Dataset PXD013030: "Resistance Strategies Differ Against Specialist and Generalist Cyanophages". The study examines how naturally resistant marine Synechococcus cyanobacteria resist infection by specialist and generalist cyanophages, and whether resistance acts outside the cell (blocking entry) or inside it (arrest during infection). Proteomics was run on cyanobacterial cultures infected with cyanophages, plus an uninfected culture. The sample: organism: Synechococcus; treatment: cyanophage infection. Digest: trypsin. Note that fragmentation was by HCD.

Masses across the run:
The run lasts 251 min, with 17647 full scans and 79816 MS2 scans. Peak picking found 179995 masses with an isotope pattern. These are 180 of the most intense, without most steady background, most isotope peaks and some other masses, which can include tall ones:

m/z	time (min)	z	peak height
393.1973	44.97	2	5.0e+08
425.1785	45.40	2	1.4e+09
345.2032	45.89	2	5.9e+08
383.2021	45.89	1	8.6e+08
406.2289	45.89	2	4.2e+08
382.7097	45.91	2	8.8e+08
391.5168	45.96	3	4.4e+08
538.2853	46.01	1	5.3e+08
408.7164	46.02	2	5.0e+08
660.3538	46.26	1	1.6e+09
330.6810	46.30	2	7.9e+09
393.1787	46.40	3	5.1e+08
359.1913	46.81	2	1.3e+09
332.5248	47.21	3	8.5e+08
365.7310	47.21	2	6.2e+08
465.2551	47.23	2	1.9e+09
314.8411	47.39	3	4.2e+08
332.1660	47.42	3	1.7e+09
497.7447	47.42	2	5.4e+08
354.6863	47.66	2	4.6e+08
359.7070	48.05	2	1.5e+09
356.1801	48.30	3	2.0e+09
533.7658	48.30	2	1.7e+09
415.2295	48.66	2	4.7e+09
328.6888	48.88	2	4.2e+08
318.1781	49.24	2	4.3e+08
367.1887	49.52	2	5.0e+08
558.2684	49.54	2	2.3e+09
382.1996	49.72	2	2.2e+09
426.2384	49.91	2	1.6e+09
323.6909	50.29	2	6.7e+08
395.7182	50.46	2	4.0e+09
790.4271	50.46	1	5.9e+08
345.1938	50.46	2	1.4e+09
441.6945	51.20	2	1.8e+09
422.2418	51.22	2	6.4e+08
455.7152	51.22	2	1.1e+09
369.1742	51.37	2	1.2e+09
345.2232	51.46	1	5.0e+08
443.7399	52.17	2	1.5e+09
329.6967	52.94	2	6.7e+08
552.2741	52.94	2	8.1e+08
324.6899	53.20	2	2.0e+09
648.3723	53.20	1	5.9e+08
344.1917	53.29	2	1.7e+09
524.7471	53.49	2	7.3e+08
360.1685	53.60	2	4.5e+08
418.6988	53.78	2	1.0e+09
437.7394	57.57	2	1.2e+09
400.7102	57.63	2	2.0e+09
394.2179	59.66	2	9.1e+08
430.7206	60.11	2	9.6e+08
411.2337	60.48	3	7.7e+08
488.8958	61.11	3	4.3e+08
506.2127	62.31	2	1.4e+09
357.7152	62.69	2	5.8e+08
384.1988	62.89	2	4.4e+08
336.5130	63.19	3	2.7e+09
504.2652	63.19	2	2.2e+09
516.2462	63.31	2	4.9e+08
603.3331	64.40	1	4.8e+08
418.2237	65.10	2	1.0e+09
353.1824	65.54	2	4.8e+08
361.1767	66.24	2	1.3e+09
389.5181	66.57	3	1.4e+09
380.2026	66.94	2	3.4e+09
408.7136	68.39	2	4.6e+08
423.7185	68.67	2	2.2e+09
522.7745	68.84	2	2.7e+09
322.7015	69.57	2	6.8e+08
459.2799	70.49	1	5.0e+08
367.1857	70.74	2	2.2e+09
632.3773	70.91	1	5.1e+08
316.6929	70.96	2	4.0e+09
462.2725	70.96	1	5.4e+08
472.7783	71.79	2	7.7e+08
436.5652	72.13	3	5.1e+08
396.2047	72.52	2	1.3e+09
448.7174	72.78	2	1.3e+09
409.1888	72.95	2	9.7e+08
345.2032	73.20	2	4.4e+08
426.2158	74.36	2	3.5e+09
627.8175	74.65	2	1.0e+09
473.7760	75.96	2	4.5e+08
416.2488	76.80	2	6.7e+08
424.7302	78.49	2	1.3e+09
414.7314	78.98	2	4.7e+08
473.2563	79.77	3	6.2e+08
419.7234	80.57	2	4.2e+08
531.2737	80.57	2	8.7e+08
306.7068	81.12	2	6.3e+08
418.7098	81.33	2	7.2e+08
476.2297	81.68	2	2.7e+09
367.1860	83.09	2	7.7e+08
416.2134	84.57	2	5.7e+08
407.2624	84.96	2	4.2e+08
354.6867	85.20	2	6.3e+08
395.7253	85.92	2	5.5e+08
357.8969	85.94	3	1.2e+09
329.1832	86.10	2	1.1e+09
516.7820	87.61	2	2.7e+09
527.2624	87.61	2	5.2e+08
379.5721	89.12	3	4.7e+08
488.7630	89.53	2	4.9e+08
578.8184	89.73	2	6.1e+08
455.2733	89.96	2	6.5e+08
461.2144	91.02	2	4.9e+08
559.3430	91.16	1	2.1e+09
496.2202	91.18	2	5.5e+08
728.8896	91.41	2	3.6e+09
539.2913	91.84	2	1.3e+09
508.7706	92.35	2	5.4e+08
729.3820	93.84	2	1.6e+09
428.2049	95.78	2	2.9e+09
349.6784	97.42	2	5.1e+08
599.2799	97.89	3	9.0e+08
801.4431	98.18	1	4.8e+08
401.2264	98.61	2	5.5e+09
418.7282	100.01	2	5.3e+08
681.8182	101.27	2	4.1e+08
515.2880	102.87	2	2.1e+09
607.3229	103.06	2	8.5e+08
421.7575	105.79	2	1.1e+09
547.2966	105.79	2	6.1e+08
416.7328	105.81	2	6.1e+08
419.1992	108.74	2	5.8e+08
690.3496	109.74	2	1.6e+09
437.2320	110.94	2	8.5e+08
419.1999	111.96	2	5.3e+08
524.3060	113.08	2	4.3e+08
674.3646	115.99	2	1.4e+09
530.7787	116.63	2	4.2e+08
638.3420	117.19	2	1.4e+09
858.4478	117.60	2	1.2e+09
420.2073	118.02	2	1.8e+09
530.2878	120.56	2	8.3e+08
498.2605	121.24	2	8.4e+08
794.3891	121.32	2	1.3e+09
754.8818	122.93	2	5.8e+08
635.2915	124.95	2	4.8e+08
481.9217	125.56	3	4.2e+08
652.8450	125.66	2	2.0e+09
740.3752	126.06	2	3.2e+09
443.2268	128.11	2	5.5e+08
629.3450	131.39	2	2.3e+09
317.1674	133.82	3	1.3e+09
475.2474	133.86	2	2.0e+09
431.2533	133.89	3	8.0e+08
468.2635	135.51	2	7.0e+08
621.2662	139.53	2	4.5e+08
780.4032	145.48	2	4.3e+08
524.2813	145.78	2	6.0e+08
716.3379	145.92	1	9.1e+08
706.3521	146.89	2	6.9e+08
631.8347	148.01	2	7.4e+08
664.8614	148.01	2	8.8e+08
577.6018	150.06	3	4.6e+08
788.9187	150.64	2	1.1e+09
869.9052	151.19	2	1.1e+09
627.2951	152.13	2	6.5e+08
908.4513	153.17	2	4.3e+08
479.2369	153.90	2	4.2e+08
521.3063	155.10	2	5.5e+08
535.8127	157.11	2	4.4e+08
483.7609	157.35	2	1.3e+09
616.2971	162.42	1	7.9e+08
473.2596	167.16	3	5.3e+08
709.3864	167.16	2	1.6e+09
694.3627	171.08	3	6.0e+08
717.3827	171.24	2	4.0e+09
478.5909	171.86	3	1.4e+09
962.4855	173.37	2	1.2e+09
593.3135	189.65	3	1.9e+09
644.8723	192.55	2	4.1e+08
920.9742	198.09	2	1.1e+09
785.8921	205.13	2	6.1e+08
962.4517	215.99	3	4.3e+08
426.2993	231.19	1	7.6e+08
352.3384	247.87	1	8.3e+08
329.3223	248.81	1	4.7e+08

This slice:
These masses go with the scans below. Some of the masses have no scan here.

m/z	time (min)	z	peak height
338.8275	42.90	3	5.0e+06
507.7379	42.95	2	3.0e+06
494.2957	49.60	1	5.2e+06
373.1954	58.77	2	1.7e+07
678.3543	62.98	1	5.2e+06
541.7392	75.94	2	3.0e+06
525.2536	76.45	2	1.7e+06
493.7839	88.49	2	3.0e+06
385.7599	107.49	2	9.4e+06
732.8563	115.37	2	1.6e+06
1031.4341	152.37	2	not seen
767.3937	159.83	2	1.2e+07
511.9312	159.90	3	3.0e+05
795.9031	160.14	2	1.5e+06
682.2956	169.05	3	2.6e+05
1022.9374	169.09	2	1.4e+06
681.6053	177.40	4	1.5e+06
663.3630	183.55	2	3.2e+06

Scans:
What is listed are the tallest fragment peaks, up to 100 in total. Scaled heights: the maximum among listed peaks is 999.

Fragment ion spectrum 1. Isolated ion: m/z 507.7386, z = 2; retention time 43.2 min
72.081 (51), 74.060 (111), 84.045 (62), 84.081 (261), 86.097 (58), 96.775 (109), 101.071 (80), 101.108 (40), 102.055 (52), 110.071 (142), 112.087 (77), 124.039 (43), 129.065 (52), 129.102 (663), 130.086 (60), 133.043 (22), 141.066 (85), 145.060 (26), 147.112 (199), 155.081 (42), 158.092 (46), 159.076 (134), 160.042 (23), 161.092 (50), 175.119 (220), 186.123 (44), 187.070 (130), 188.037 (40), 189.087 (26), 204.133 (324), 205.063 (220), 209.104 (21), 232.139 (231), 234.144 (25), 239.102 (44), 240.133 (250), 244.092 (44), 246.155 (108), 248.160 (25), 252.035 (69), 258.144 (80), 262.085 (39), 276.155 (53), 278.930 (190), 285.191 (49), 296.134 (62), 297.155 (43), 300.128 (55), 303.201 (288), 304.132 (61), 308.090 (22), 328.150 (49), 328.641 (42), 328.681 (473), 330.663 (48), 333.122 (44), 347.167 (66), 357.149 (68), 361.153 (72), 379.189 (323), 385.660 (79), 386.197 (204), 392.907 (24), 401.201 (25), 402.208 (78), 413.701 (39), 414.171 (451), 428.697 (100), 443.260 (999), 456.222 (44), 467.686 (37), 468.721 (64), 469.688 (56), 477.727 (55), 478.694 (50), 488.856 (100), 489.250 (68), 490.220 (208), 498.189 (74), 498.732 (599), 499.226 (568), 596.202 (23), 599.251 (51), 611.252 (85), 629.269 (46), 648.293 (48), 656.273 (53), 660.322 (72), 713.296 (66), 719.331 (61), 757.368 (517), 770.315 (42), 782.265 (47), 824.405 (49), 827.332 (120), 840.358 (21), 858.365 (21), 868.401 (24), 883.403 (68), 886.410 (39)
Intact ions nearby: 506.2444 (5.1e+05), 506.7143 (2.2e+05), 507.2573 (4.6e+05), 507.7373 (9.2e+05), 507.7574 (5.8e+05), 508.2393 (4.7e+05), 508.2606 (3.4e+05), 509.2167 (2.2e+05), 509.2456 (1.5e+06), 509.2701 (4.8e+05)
Fragment assignments: y1 = 175.119, y5²⁺ = 328.681, y6²⁺ = 386.197, y7 = 886.410, b2 = 244.092, b5 = 629.269, b7 = 840.358, y1-NH3 = 158.092, y7-H2O = 868.401, b5-H2O = 611.252, a1 = 101.071, precursor-H2O²⁺ = 498.732, precursor-NH3²⁺ = 499.226, Imm-Q-NH3 = 84.045, Imm-R-NH3 = 112.087
First choice: QDDNRPNR
Confidence: 90%
Competing matches: none found

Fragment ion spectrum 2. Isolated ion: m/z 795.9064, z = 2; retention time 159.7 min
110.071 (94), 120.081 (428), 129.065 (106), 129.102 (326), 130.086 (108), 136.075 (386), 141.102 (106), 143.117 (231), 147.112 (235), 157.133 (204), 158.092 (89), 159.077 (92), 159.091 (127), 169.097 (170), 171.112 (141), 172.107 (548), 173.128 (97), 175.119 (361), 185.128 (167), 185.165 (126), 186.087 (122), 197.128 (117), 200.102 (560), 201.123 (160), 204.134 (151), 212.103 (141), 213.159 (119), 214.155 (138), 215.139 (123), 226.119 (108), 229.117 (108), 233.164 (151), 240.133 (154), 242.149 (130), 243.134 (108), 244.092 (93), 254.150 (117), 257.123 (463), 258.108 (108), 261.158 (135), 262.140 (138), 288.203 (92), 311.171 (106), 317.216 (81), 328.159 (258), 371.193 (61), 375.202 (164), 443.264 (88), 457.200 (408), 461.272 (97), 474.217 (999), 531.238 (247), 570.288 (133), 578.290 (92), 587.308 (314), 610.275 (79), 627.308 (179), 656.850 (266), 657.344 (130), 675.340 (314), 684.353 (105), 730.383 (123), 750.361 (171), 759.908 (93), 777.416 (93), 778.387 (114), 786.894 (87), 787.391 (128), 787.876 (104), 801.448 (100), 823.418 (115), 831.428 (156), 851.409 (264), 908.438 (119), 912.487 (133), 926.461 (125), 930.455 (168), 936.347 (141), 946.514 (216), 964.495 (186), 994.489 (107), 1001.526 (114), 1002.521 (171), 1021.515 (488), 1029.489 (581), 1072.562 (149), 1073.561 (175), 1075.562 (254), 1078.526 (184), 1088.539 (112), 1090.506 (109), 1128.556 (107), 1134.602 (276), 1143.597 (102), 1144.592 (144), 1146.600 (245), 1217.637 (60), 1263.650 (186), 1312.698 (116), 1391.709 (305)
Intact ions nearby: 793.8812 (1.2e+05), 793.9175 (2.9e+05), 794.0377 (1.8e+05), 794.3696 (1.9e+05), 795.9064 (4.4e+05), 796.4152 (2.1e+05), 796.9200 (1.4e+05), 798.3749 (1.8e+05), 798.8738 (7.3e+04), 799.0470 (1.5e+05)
Fragment assignments: y1 = 147.112, y2 = 262.140, y4 = 474.217, y5 = 587.308, y6 = 750.361, y7 = 851.409, y8 = 964.495, y9 = 1021.515, y10 = 1134.602, y11 = 1263.650, y13 = 1391.709, b1 = 129.065, b2 = 200.102, b3 = 257.123, b4 = 328.159, b5 = 457.200, b6 = 570.288, b7 = 627.308, y1-H2O = 129.102, y1-NH3 = 130.086, b9-H2O = 823.418, a2 = 172.107, precursor-H2O²⁺ = 786.894, precursor-NH3²⁺ = 787.391, internal-GAE = 258.108, internal-GAEL = 371.193, Imm-Y = 136.075
First choice: [+57.0215]-AAGAELGITYLPDDK
Confidence: 90%
Competing matches: none found

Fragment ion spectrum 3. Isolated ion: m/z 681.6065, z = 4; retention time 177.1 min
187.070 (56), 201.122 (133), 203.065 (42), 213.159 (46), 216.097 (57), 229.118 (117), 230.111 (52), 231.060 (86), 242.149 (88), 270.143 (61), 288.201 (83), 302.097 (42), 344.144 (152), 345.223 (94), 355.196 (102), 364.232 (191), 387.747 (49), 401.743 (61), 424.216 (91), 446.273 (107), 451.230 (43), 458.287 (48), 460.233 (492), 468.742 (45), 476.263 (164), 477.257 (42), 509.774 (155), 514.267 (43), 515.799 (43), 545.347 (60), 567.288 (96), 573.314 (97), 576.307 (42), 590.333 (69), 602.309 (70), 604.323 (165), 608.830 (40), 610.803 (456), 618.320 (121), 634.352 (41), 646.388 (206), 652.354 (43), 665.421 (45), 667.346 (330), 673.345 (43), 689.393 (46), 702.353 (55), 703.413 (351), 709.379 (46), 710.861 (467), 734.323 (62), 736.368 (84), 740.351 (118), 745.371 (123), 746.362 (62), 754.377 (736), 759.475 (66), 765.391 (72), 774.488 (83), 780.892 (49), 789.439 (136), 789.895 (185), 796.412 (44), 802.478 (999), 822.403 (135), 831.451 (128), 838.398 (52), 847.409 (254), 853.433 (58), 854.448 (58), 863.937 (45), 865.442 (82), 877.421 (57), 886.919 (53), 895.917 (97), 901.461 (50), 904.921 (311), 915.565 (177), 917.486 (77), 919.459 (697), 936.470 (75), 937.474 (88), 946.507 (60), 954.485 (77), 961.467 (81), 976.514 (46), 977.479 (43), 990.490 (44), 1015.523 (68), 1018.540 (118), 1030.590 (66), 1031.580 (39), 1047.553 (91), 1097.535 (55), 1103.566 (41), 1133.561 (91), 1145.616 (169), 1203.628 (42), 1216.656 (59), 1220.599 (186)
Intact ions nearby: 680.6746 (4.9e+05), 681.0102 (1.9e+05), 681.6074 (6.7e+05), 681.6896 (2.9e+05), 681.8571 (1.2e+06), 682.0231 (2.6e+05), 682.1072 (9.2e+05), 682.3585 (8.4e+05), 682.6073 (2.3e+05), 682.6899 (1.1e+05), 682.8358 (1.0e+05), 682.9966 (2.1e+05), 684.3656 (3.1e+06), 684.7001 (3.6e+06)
Fragment assignments: y2 = 288.201, y4 = 476.263, y5 = 604.323, y6 = 789.439, y8 = 1018.540, y8²⁺ = 509.774, y9 = 1133.561, y9²⁺ = 567.288, y10 = 1220.599, y10²⁺ = 610.803, y11²⁺ = 667.346, y12²⁺ = 710.861, y13²⁺ = 754.377, y14²⁺ = 789.895, y15²⁺ = 847.409, y16²⁺ = 904.921, y17²⁺ = 961.467, b3 = 364.232, b5 = 590.333, b6 = 703.413, b7 = 802.478, b7²⁺ = 401.743, b8 = 915.565, b8²⁺ = 458.287, b9 = 1030.590, b9²⁺ = 515.799, b10 = 1145.616, b10²⁺ = 573.314, b11 = 1216.656, b11²⁺ = 608.830, b16²⁺ = 853.433, y12-NH3²⁺ = 702.353, y13-H2O²⁺ = 745.371, y14-H2O²⁺ = 780.892, y15-H2O²⁺ = 838.398, y16-H2O²⁺ = 895.917, a7 = 774.488, internal-DA = 187.070, internal-SL = 201.122, internal-SD = 203.065, internal-LV = 213.159, internal-ID = 229.118, internal-TQ = 230.111, internal-DD = 231.060, internal-DDA = 302.097, internal-IDD = 344.144
First choice: LLHPELVIDDASSLSDTQK[+57.0215]QGMLR
Confidence: 90%
Competing matches: none found

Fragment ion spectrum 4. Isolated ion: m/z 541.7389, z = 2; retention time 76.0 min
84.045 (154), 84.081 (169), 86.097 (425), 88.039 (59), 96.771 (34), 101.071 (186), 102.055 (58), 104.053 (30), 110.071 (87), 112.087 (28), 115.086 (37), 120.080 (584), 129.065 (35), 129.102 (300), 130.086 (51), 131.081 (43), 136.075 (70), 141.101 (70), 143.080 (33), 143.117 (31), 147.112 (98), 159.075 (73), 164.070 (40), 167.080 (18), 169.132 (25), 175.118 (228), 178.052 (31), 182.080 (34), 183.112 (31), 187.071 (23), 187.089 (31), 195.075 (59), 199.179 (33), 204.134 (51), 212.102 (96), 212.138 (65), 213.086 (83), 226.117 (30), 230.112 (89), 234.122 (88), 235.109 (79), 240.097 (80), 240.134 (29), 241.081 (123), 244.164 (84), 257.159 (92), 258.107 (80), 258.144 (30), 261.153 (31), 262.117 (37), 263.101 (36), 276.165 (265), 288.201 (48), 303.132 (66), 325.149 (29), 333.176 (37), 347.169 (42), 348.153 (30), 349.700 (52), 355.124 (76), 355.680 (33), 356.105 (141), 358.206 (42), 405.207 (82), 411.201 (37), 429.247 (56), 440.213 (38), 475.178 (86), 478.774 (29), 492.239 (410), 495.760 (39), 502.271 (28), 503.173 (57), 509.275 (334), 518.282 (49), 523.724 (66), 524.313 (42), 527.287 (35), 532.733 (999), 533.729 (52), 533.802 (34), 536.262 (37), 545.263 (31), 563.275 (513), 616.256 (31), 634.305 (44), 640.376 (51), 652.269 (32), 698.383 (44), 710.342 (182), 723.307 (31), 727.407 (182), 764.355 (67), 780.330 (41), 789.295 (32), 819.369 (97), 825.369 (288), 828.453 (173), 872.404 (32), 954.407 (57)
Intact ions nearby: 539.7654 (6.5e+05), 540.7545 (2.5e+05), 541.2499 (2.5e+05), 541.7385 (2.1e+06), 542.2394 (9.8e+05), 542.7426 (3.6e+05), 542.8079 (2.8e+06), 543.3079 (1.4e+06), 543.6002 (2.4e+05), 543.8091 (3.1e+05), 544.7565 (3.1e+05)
Fragment assignments: y1 = 175.118, y2 = 276.165, y3 = 405.207, y4 = 492.239, y5 = 563.275, y6 = 710.342, y7 = 825.369, y8 = 954.407, b2 = 258.107, y5-H2O = 545.263, b2-H2O = 240.097, b2-NH3 = 241.081, b3-H2O = 355.124, b3-NH3 = 356.105, b4-NH3 = 503.173, b7-H2O = 789.295, a1 = 101.071, a2 = 230.112, precursor-H2O²⁺ = 532.733, internal-AS-CO = 131.081, internal-AS = 159.075, internal-DF-CO = 235.109, internal-DF = 263.101, Imm-E-H2O = 84.045, Imm-D = 88.039, Imm-E = 102.055, Imm-R-NH3 = 112.087, Imm-F = 120.080
First choice: QEDFASETR
Confidence: 99%
Competing matches: none found

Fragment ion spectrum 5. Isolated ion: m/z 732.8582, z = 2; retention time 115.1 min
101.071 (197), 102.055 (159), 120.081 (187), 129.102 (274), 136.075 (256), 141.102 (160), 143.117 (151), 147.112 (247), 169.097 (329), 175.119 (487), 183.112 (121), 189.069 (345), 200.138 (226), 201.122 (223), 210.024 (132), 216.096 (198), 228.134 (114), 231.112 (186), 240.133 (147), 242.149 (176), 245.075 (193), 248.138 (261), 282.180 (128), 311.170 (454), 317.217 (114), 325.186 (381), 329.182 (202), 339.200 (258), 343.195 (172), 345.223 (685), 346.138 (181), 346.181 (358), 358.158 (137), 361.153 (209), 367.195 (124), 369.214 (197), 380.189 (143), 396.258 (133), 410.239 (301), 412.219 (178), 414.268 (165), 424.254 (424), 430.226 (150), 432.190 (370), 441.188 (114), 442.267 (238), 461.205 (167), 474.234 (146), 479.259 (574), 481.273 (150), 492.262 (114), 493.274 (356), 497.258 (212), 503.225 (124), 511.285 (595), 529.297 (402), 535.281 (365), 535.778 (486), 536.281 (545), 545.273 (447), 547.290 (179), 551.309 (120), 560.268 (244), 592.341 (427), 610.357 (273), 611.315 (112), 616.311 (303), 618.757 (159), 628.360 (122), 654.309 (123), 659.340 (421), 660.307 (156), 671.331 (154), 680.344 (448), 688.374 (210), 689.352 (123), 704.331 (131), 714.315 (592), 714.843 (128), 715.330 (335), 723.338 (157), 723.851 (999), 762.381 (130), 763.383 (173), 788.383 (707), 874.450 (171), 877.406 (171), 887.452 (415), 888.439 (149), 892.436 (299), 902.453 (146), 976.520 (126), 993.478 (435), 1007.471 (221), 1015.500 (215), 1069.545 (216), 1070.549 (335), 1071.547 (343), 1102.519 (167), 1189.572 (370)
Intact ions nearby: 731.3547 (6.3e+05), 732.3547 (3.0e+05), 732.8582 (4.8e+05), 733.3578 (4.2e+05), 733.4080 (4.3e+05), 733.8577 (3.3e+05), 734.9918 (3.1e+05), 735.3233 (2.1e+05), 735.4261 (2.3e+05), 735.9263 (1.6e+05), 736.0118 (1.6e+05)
Fragment assignments: y1 = 175.119, y3 = 346.181, y4 = 461.205, y5 = 560.268, y6 = 659.340, y7 = 788.383, y8 = 887.452, y9 = 1015.500, y11 = 1189.572, y12-NH3²⁺ = 660.307, b3-NH3 = 346.138, b4-H2O = 432.190, a1 = 101.071, a2 = 248.138, precursor-H2O²⁺ = 723.851, Imm-E = 102.055, Imm-F = 120.081
First choice: QFSSQVEVVDGNR
Confidence: 99%
Competing matches: none found

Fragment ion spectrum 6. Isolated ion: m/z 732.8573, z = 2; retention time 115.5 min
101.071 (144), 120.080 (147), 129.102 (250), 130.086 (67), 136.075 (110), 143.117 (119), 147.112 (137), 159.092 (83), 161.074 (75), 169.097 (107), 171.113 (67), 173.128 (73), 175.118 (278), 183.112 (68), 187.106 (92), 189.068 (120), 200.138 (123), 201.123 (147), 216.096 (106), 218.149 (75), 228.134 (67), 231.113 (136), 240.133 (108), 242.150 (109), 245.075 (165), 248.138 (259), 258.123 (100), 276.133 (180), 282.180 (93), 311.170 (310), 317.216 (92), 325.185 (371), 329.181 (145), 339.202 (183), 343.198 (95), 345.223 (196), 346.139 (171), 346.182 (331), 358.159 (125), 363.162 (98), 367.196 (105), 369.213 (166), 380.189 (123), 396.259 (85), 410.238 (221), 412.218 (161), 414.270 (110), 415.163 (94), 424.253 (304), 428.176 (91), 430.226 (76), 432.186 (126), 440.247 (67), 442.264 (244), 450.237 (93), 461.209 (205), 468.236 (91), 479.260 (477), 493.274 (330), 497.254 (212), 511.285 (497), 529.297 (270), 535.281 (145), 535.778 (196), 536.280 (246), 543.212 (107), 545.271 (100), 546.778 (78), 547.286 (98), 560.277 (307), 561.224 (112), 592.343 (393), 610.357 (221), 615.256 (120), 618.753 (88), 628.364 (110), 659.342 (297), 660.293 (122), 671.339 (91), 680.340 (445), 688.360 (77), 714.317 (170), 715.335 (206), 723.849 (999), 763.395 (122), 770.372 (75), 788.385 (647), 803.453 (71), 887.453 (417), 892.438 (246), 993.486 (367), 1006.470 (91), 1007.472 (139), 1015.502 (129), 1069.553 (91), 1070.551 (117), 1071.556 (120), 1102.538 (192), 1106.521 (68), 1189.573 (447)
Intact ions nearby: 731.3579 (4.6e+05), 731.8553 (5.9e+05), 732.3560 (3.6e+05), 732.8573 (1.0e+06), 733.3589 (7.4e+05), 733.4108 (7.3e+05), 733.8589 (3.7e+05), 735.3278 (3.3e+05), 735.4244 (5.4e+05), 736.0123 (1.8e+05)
The same precursor as scan 5 and at about the same time. Shared peaks include that scan's y3, y4, y5, y6, y7, y8, y9 and y11.
Fragment assignments: y1 = 175.118, y3 = 346.182, y4 = 461.209, y5 = 560.277, y6 = 659.342, y7 = 788.385, y8 = 887.453, y9 = 1015.502, y10 = 1102.538, y11 = 1189.573, b2 = 276.133, b3 = 363.162, y7-H2O = 770.372, b2-H2O = 258.123, b3-NH3 = 346.139, b4-H2O = 432.186, b5-NH3 = 561.224, b6-NH3 = 660.293, a1 = 101.071, a2 = 248.138, precursor-H2O²⁺ = 723.849, Imm-F = 120.080
First choice: QFSSQVEVVDGNR
Confidence: 99%
Competing matches: none found

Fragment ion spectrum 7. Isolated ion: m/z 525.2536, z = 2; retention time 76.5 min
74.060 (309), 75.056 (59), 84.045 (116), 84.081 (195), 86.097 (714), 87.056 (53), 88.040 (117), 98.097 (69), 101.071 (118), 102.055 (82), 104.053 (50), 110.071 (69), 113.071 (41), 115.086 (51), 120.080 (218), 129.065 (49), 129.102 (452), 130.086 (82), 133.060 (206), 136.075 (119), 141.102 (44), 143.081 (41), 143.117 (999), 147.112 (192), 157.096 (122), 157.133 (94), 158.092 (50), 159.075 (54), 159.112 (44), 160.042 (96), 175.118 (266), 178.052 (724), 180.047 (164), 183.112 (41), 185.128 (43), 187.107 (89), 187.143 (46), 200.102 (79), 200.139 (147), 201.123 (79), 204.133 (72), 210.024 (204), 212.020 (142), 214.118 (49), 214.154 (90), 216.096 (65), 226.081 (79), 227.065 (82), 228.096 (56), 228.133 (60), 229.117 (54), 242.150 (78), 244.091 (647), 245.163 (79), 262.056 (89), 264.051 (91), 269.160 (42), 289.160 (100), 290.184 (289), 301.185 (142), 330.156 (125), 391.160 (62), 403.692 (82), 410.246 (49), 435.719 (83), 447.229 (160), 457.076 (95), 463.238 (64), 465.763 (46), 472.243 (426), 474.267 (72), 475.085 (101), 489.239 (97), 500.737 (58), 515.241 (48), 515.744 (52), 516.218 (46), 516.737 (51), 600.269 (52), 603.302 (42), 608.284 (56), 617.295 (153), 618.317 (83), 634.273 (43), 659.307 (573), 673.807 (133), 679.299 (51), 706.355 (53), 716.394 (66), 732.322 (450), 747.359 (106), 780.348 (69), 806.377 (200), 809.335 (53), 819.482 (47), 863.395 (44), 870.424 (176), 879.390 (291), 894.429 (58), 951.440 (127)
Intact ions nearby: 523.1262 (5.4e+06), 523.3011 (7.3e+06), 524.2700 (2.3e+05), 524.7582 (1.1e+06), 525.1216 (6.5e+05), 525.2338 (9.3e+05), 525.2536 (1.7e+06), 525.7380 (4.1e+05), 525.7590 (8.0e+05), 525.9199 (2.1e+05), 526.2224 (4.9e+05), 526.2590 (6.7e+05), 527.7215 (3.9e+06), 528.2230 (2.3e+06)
Fragment assignments: y1 = 175.118, y2 = 289.160, y4 = 489.239, y5 = 617.295, y6 = 732.322, y7 = 879.390, y1-NH3 = 158.092, y5-NH3 = 600.269, a1 = 143.117, a2 = 290.184, precursor-NH3²⁺ = 516.737, internal-FDQ = 391.160, Imm-E-H2O = 84.045, Imm-L/I = 86.097, Imm-N = 87.056, Imm-D = 88.040, Imm-Q = 101.071, Imm-E = 102.055, Imm-F = 120.080
First choice: [+57.0215]-IFDQAENR
Confidence: 70%
Competing matches: another sequence or form (confidence 30%)

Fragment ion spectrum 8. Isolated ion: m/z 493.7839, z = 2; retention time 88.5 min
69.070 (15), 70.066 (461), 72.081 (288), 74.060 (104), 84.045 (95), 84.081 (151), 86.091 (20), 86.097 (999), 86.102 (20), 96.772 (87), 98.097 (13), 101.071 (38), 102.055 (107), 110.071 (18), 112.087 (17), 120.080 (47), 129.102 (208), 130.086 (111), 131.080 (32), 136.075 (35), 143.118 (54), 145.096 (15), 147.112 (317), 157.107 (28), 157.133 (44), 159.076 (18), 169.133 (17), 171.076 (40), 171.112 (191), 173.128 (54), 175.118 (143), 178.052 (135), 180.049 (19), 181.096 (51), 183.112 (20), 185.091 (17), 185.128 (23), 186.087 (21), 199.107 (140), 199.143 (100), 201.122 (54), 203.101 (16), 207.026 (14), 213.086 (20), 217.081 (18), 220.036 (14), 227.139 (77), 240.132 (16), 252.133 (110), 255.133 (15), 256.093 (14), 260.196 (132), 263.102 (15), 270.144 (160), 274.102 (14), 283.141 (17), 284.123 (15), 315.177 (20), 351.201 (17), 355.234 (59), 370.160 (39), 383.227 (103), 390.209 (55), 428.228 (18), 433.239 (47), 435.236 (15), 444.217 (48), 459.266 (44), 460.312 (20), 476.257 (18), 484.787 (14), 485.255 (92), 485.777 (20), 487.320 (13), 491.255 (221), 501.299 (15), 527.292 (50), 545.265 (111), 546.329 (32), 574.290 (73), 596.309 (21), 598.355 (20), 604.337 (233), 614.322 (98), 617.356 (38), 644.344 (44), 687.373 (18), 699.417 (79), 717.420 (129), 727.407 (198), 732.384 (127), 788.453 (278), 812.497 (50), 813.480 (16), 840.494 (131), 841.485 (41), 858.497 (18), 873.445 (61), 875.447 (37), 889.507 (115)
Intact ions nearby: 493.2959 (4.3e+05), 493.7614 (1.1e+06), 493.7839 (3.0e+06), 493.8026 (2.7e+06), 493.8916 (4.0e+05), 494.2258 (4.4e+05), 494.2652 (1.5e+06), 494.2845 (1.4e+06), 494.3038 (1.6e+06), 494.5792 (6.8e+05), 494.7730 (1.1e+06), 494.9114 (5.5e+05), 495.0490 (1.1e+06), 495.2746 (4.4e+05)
Fragment assignments: y1 = 175.118, y4 = 390.209, y5 = 491.255, y6 = 604.337, y7 = 717.420, y8 = 788.453, y9 = 889.507, b2 = 199.107, b3 = 270.144, b4 = 383.227, y1-H2O = 157.107, y3-H2O = 315.177, y7-H2O = 699.417, b2-H2O = 181.096, b3-H2O = 252.133, a2 = 171.112, a4 = 355.234, internal-TG-CO = 131.080, internal-AL-CO = 157.133, internal-TG = 159.076, internal-AL = 185.128, Imm-P = 70.066, Imm-T = 74.060, Imm-L/I = 86.097, Imm-R-NH3 = 112.087
First choice: PTALITGASR
Confidence: 99%
Competing matches: none found

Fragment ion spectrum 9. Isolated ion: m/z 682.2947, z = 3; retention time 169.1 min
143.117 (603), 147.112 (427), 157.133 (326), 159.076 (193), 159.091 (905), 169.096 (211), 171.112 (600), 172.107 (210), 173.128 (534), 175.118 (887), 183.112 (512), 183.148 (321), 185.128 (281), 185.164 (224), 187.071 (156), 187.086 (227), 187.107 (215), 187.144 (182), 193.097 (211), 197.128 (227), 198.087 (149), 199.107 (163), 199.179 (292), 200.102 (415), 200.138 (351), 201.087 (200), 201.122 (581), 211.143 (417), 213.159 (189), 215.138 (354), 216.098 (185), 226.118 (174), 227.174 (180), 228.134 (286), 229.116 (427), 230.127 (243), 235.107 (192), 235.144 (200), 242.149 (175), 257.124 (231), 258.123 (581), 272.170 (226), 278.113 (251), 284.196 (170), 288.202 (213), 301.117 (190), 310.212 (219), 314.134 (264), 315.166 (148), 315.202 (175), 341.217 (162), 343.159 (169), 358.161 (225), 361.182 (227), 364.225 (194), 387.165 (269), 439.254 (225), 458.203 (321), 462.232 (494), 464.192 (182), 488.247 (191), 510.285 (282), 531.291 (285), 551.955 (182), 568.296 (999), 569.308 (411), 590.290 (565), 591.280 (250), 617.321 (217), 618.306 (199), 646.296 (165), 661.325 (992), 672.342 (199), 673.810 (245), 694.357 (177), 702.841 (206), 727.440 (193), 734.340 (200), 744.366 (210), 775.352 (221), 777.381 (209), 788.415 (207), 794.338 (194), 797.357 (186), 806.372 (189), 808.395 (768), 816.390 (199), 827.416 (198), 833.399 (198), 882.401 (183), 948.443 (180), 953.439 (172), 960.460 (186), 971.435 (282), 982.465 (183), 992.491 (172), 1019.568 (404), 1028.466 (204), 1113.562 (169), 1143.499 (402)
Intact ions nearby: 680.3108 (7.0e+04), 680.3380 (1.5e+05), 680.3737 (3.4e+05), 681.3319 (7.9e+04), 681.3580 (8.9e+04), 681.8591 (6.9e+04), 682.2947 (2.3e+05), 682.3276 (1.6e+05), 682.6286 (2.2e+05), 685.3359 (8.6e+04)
Fragment assignments: y1 = 175.118, y3 = 361.182, y4 = 462.232, y5 = 590.290, y6 = 661.325, y7 = 808.395, y9 = 1028.466, y10 = 1143.499, y14²⁺ = 794.338, b2 = 258.123, b3 = 387.165, b4 = 458.203, y8-H2O = 953.439, a2 = 230.127, internal-PTD = 314.134, Imm-W = 159.091
First choice: AWEAPTDMN[+0.9840]GYFAQTGER
Confidence: 90%
Competing matches: none found

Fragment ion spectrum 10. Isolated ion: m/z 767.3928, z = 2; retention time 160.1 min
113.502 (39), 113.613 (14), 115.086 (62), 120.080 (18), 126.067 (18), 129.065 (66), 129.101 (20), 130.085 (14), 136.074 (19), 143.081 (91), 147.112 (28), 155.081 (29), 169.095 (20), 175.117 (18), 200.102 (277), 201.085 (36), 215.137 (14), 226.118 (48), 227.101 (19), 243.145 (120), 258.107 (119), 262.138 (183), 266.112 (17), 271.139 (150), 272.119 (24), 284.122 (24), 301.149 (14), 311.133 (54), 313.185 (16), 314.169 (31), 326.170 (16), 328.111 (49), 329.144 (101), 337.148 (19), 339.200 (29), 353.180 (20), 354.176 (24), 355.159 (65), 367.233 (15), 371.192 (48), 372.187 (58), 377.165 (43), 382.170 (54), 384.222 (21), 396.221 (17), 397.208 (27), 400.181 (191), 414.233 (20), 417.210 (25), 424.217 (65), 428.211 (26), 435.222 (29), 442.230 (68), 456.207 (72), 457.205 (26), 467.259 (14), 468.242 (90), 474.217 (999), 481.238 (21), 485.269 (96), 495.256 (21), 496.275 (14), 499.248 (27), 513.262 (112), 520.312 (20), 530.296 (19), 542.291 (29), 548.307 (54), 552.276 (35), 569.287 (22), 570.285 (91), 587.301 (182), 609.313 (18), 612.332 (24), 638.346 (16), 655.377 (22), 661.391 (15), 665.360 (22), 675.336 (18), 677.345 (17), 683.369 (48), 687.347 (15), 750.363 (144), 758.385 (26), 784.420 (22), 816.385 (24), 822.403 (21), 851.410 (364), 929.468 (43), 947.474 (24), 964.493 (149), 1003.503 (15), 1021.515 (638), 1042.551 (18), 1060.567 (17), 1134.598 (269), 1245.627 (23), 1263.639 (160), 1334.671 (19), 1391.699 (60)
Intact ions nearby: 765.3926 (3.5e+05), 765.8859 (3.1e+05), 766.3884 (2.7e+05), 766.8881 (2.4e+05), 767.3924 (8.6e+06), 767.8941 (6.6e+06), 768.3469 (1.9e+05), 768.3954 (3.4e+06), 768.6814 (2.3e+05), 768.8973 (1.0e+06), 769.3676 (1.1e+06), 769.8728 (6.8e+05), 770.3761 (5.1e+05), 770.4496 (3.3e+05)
Against scan 2, this peptide measures about 57.03 Da lighter. The peaks in common include that scan's y5, y6, y7, y8, y9, y10, y11 and y13. Shifted by that mass: that scan's b3 to 200.102, b4 to 271.139, b5 to 400.181, b6 to 513.262, b7 to 570.285.
Fragment assignments: y1 = 147.112, y2 = 262.138, y3 = 377.165, y4 = 474.217, y5 = 587.301, y6 = 750.363, y7 = 851.410, y8 = 964.493, y9 = 1021.515, y10 = 1134.598, y11 = 1263.639, y12 = 1334.671, y13 = 1391.699, b2 = 143.081, b3 = 200.102, b4 = 271.139, b5 = 400.181, b6 = 513.262, b7 = 570.285, b8 = 683.369, b9 = 784.420, b10 = 947.474, b11 = 1060.567, y1-H2O = 129.101, y1-NH3 = 130.085, y4-H2O = 456.207, y5-H2O = 569.287, y9-H2O = 1003.503, y11-H2O = 1245.627, y13-H2O²⁺ = 687.347, b5-H2O = 382.170, b6-H2O = 495.256, b7-H2O = 552.276, b8-H2O = 665.360, b10-H2O = 929.468, b11-H2O = 1042.551, a2 = 115.086, a4 = 243.145, a5 = 372.187, a6 = 485.269, a7 = 542.291, a8 = 655.377, precursor-H2O²⁺ = 758.385, internal-AG = 129.065, internal-AE = 201.085, internal-IT = 215.137, internal-GAE = 258.107, internal-AEL = 314.169, internal-LPD = 326.170, internal-PDD = 328.111, internal-AGAE = 329.144, internal-GAEL = 371.192, internal-GITY = 435.222, Imm-Y = 136.074
First choice: AAGAELGITYLPDDK
Confidence: 99%
Competing matches: none found

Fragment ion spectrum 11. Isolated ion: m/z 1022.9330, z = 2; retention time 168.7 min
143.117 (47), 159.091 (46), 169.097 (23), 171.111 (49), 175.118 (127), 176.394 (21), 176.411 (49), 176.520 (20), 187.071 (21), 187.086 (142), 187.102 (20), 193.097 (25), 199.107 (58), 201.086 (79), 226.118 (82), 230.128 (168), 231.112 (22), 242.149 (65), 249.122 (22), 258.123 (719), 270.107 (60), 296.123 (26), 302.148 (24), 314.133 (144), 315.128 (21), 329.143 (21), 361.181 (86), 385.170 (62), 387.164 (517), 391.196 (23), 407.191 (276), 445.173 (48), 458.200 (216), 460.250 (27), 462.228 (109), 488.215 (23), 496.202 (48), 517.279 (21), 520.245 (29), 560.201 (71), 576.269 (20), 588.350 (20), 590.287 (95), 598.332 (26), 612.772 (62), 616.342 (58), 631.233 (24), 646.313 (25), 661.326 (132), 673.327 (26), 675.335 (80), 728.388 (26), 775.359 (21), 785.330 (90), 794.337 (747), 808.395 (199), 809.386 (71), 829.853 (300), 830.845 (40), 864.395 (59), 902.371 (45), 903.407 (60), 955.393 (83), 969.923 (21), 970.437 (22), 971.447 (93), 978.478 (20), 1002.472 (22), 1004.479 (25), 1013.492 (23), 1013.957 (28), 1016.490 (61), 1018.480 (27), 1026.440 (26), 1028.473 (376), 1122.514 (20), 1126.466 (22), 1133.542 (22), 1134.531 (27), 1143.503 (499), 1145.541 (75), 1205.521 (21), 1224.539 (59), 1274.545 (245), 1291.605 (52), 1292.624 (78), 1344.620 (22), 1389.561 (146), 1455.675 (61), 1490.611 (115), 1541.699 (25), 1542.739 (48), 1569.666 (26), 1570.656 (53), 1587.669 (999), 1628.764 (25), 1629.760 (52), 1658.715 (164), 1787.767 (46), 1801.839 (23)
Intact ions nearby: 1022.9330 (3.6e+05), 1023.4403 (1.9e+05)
Same neutral mass as scan 9, at another charge and at about the same time. Recurring here: that scan's y3, y4, y5, y6, y7, y9, y10 and y14²⁺.
Fragment assignments: y1 = 175.118, y3 = 361.181, y4 = 462.228, y5 = 590.287, y6 = 661.326, y7 = 808.395, y8 = 971.447, y9 = 1028.473, y10 = 1143.503, y11 = 1274.545, y12 = 1389.561, y13 = 1490.611, y14 = 1587.669, y14²⁺ = 794.337, y15 = 1658.715, y15²⁺ = 829.853, y16 = 1787.767, b2 = 258.123, b3 = 387.164, b4 = 458.200, b8 = 902.371, y10-NH3 = 1126.466, y14-H2O = 1569.666, y14-NH3 = 1570.656, y14-H2O²⁺ = 785.330, a2 = 230.128, internal-AP = 169.097, internal-PT-CO = 171.111, internal-GE = 187.071, internal-PT = 199.107, internal-EA = 201.086, internal-PTD-H2O = 296.123, internal-PTD = 314.133, internal-APTD = 385.170, internal-PTDM = 445.173, internal-PTDMN[+0.9840] = 560.201, Imm-W = 159.091
First choice: AWEAPTDMN[+0.9840]GYFAQTGER
Confidence: 99%
Competing matches: none found

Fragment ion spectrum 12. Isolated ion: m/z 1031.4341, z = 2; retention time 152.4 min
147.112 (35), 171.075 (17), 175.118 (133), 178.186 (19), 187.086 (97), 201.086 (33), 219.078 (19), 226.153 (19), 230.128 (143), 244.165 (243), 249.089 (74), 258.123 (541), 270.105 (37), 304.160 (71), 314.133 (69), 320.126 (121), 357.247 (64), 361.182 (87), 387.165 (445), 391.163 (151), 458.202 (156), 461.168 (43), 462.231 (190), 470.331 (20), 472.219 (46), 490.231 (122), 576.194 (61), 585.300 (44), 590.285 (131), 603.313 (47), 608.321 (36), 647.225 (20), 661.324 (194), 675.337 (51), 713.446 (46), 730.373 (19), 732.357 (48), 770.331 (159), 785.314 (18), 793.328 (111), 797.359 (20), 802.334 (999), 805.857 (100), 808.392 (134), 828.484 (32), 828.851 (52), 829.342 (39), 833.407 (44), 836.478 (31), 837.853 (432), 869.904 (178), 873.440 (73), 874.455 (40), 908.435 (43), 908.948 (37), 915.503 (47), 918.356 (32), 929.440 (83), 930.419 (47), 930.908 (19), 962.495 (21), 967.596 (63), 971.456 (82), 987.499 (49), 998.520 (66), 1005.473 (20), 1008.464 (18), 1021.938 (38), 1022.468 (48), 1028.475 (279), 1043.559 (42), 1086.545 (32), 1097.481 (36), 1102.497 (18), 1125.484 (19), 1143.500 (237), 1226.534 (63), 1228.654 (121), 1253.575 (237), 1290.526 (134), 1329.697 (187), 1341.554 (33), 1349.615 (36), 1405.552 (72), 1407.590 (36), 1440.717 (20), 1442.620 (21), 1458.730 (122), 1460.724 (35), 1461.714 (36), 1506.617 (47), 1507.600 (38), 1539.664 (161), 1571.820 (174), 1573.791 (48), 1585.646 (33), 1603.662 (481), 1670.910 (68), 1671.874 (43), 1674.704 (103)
Fragment assignments: y1 = 175.118, y2 = 304.160, y3 = 361.182, y4 = 462.231, y5 = 590.285, y6 = 661.324, y7 = 808.392, y8 = 971.456, y9 = 1028.475, y10 = 1143.500, y11 = 1290.526, y12 = 1405.552, y13 = 1506.617, y14 = 1603.662, y14²⁺ = 802.334, y15 = 1674.704, y15²⁺ = 837.853, b2 = 258.123, b3 = 387.165, b4 = 458.202, b8 = 918.356, y10-H2O = 1125.484, y11-CH4SO = 1226.534, y13-CH4SO = 1442.620, y14-CH4SO = 1539.664, y14-H2O = 1585.646, y14-CH4SO²⁺ = 770.331, y14-H2O²⁺ = 793.328, y15-CH4SO²⁺ = 805.857, y15-H2O²⁺ = 828.851, y15-NH3²⁺ = 829.342, a2 = 230.128, internal-EA = 201.086, internal-PTD = 314.133, internal-PTDM[+15.9949] = 461.168, internal-PTDM[+15.9949]N[+0.9840] = 576.194
First choice: AWEAPTDM[+15.9949]N[+0.9840]GYFAQTGER at M+1
Confidence: 90%
Competing matches: none found

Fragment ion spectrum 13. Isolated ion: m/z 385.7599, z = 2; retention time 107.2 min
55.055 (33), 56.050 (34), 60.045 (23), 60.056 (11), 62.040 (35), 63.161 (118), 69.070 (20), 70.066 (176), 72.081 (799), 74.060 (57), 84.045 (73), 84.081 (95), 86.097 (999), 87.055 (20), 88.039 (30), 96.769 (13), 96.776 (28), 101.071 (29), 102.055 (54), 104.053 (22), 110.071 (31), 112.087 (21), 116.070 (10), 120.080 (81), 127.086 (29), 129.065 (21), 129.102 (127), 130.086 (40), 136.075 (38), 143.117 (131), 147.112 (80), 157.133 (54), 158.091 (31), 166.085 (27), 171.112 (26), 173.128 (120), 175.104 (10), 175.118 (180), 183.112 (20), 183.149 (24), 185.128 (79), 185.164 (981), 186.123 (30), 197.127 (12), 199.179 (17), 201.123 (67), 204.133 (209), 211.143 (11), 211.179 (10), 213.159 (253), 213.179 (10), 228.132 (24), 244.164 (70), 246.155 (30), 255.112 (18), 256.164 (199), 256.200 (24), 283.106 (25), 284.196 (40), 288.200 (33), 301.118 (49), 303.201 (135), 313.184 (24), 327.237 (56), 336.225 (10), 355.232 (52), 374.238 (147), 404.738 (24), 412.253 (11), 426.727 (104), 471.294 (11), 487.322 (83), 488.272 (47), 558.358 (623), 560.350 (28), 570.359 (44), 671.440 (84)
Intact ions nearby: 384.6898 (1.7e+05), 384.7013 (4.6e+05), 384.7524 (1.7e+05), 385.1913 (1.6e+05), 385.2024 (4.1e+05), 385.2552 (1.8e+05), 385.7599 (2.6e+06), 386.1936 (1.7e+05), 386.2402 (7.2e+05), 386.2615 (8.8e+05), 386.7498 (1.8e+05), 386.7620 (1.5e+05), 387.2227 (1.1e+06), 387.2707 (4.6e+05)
Fragment assignments: y1 = 147.112, y2 = 204.133, y3 = 303.201, y4 = 374.238, y5 = 487.322, y5²⁺ = 244.164, y6 = 558.358, y7 = 671.440, y7²⁺ = 336.225, b2 = 213.159, b3 = 284.196, y1-H2O = 129.102, y1-NH3 = 130.086, y2-H2O = 186.123, a2 = 185.164, a3 = 256.200, internal-AV-CO = 143.117, internal-IA-CO = 157.133, internal-AV = 171.112, internal-IA = 185.128, internal-AVG = 228.132, internal-AIA = 256.164, internal-AIAV = 355.232, Imm-V = 72.081, Imm-K-NH3 = 84.081, Imm-L/I = 86.097
First choice: VIAIAVGK
Confidence: 99%
Competing matches: none found

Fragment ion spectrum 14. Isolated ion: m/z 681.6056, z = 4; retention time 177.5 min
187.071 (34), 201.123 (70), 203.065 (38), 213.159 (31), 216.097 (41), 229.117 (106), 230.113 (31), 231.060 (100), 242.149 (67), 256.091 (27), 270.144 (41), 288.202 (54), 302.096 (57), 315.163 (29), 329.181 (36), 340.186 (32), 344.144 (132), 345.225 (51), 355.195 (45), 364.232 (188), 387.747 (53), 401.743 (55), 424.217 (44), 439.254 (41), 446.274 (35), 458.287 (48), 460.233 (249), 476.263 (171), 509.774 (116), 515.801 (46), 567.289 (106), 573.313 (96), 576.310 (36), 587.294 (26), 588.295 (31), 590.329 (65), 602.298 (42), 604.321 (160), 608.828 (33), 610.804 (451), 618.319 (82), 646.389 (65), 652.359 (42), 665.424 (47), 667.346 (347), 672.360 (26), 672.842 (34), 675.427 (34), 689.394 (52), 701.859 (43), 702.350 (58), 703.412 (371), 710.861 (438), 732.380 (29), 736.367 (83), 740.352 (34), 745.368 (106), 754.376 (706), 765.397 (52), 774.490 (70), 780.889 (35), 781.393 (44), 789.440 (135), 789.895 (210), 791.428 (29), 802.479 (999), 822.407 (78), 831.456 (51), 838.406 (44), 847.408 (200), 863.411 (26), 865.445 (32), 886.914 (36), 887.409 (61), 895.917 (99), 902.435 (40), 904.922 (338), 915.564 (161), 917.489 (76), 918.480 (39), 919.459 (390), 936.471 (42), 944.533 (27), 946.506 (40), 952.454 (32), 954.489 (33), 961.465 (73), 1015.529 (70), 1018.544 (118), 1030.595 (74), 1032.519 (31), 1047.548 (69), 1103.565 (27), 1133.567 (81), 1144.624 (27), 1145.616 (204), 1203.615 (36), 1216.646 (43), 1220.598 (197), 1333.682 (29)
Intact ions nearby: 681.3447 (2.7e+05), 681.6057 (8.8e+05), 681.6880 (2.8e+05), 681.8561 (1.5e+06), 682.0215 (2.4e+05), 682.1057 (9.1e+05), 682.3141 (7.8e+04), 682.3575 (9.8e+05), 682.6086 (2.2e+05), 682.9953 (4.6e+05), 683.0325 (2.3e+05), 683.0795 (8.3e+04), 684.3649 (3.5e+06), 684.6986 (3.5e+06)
Same precursor as scan 3 and at about the same time. The peaks in common include scan 3's y10²⁺, y11²⁺, y12²⁺, y13²⁺, y14²⁺, y15²⁺, y16²⁺ and y17²⁺.
Fragment assignments: y2 = 288.202, y4 = 476.263, y5 = 604.321, y6 = 789.440, y7 = 917.489, y8 = 1018.544, y8²⁺ = 509.774, y8³⁺ = 340.186, y9 = 1133.567, y9²⁺ = 567.289, y10 = 1220.598, y10²⁺ = 610.804, y11 = 1333.682, y11²⁺ = 667.346, y12²⁺ = 710.861, y13²⁺ = 754.376, y14²⁺ = 789.895, y15²⁺ = 847.408, y16²⁺ = 904.922, y17²⁺ = 961.465, b3 = 364.232, b5 = 590.329, b6 = 703.412, b7 = 802.479, b7²⁺ = 401.743, b8 = 915.564, b8²⁺ = 458.287, b9 = 1030.595, b9²⁺ = 515.801, b10 = 1145.616, b10²⁺ = 573.313, b11 = 1216.646, b11²⁺ = 608.828, y5-NH3 = 587.294, y12-H2O²⁺ = 701.859, y12-NH3²⁺ = 702.350, y13-H2O²⁺ = 745.368, y14-H2O²⁺ = 780.889, y15-H2O²⁺ = 838.406, y16-H2O²⁺ = 895.917, y17-H2O²⁺ = 952.454, internal-DA = 187.071, internal-SL = 201.123, internal-SD = 203.065, internal-LV = 213.159, internal-ID = 229.117, internal-TQ = 230.113, internal-DD = 231.060, internal-DDA = 302.096, internal-IDD = 344.144, internal-PELV = 439.254, y14-H2O²⁺ 13C = 781.393
First choice: LLHPELVIDDASSLSDTQK[+57.0215]QGMLR
Confidence: 90%
Competing matches: none found

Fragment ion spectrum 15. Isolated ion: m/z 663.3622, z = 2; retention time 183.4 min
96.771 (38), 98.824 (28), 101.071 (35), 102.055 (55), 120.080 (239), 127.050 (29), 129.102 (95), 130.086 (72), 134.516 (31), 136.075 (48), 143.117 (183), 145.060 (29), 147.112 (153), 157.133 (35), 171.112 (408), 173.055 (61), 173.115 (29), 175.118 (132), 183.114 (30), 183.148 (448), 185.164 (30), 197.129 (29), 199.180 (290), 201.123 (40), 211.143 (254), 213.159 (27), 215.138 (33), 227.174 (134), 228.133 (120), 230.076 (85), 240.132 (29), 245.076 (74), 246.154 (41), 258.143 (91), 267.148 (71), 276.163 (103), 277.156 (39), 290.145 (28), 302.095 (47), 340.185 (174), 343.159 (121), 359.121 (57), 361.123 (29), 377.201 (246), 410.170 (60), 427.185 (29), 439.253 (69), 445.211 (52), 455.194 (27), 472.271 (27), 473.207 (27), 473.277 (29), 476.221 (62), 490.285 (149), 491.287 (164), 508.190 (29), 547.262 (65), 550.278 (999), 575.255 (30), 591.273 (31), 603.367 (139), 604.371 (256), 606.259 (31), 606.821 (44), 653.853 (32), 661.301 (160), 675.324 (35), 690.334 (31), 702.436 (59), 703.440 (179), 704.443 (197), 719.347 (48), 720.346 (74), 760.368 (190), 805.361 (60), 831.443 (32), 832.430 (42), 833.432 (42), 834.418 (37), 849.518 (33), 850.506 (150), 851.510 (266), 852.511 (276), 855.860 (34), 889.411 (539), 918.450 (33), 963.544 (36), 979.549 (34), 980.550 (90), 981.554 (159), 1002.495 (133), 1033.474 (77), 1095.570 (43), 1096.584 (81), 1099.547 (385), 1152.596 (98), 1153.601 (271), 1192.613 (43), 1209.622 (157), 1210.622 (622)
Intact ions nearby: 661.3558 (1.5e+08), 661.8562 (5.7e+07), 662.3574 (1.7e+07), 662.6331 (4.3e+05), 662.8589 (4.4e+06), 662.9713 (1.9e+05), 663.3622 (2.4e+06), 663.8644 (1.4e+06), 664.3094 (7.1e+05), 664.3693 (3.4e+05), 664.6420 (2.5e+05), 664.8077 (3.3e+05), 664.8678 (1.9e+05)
Fragment assignments: y1 = 175.118, y2 = 290.145, y3 = 476.221, y4 = 547.262, y5 = 661.301, y6 = 760.368, y7 = 889.411, y7²⁺ = 445.211, y8 = 1002.495, y9 = 1099.547, y9²⁺ = 550.278, y10²⁺ = 606.821, b2 = 227.174, b8 = 850.506, a2 = 199.180, internal-PIE = 340.185, internal-EVN = 343.159, internal-PIEV = 439.253, Imm-E = 102.055
First choice: ILPIEVNAWDR
Confidence: 99%
Competing matches: none found

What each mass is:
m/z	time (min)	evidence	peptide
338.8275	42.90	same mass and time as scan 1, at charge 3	QDDNRPNR
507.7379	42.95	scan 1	QDDNRPNR
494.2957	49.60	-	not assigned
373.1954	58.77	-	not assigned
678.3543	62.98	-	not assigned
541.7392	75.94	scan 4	QEDFASETR
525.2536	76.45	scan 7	[+57.0215]-IFDQAENR (uncertain)
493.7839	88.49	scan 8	PTALITGASR
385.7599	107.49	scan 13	VIAIAVGK
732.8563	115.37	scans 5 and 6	QFSSQVEVVDGNR
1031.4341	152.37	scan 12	AWEAPTDM[+15.9949]N[+0.9840]GYFAQTGER at M+1
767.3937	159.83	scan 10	AAGAELGITYLPDDK
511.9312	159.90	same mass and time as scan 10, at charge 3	AAGAELGITYLPDDK
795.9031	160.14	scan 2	[+57.0215]-AAGAELGITYLPDDK
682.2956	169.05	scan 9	AWEAPTDMN[+0.9840]GYFAQTGER
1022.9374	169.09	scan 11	AWEAPTDMN[+0.9840]GYFAQTGER
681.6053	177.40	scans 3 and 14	LLHPELVIDDASSLSDTQK[+57.0215]QGMLR
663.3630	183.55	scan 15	ILPIEVNAWDR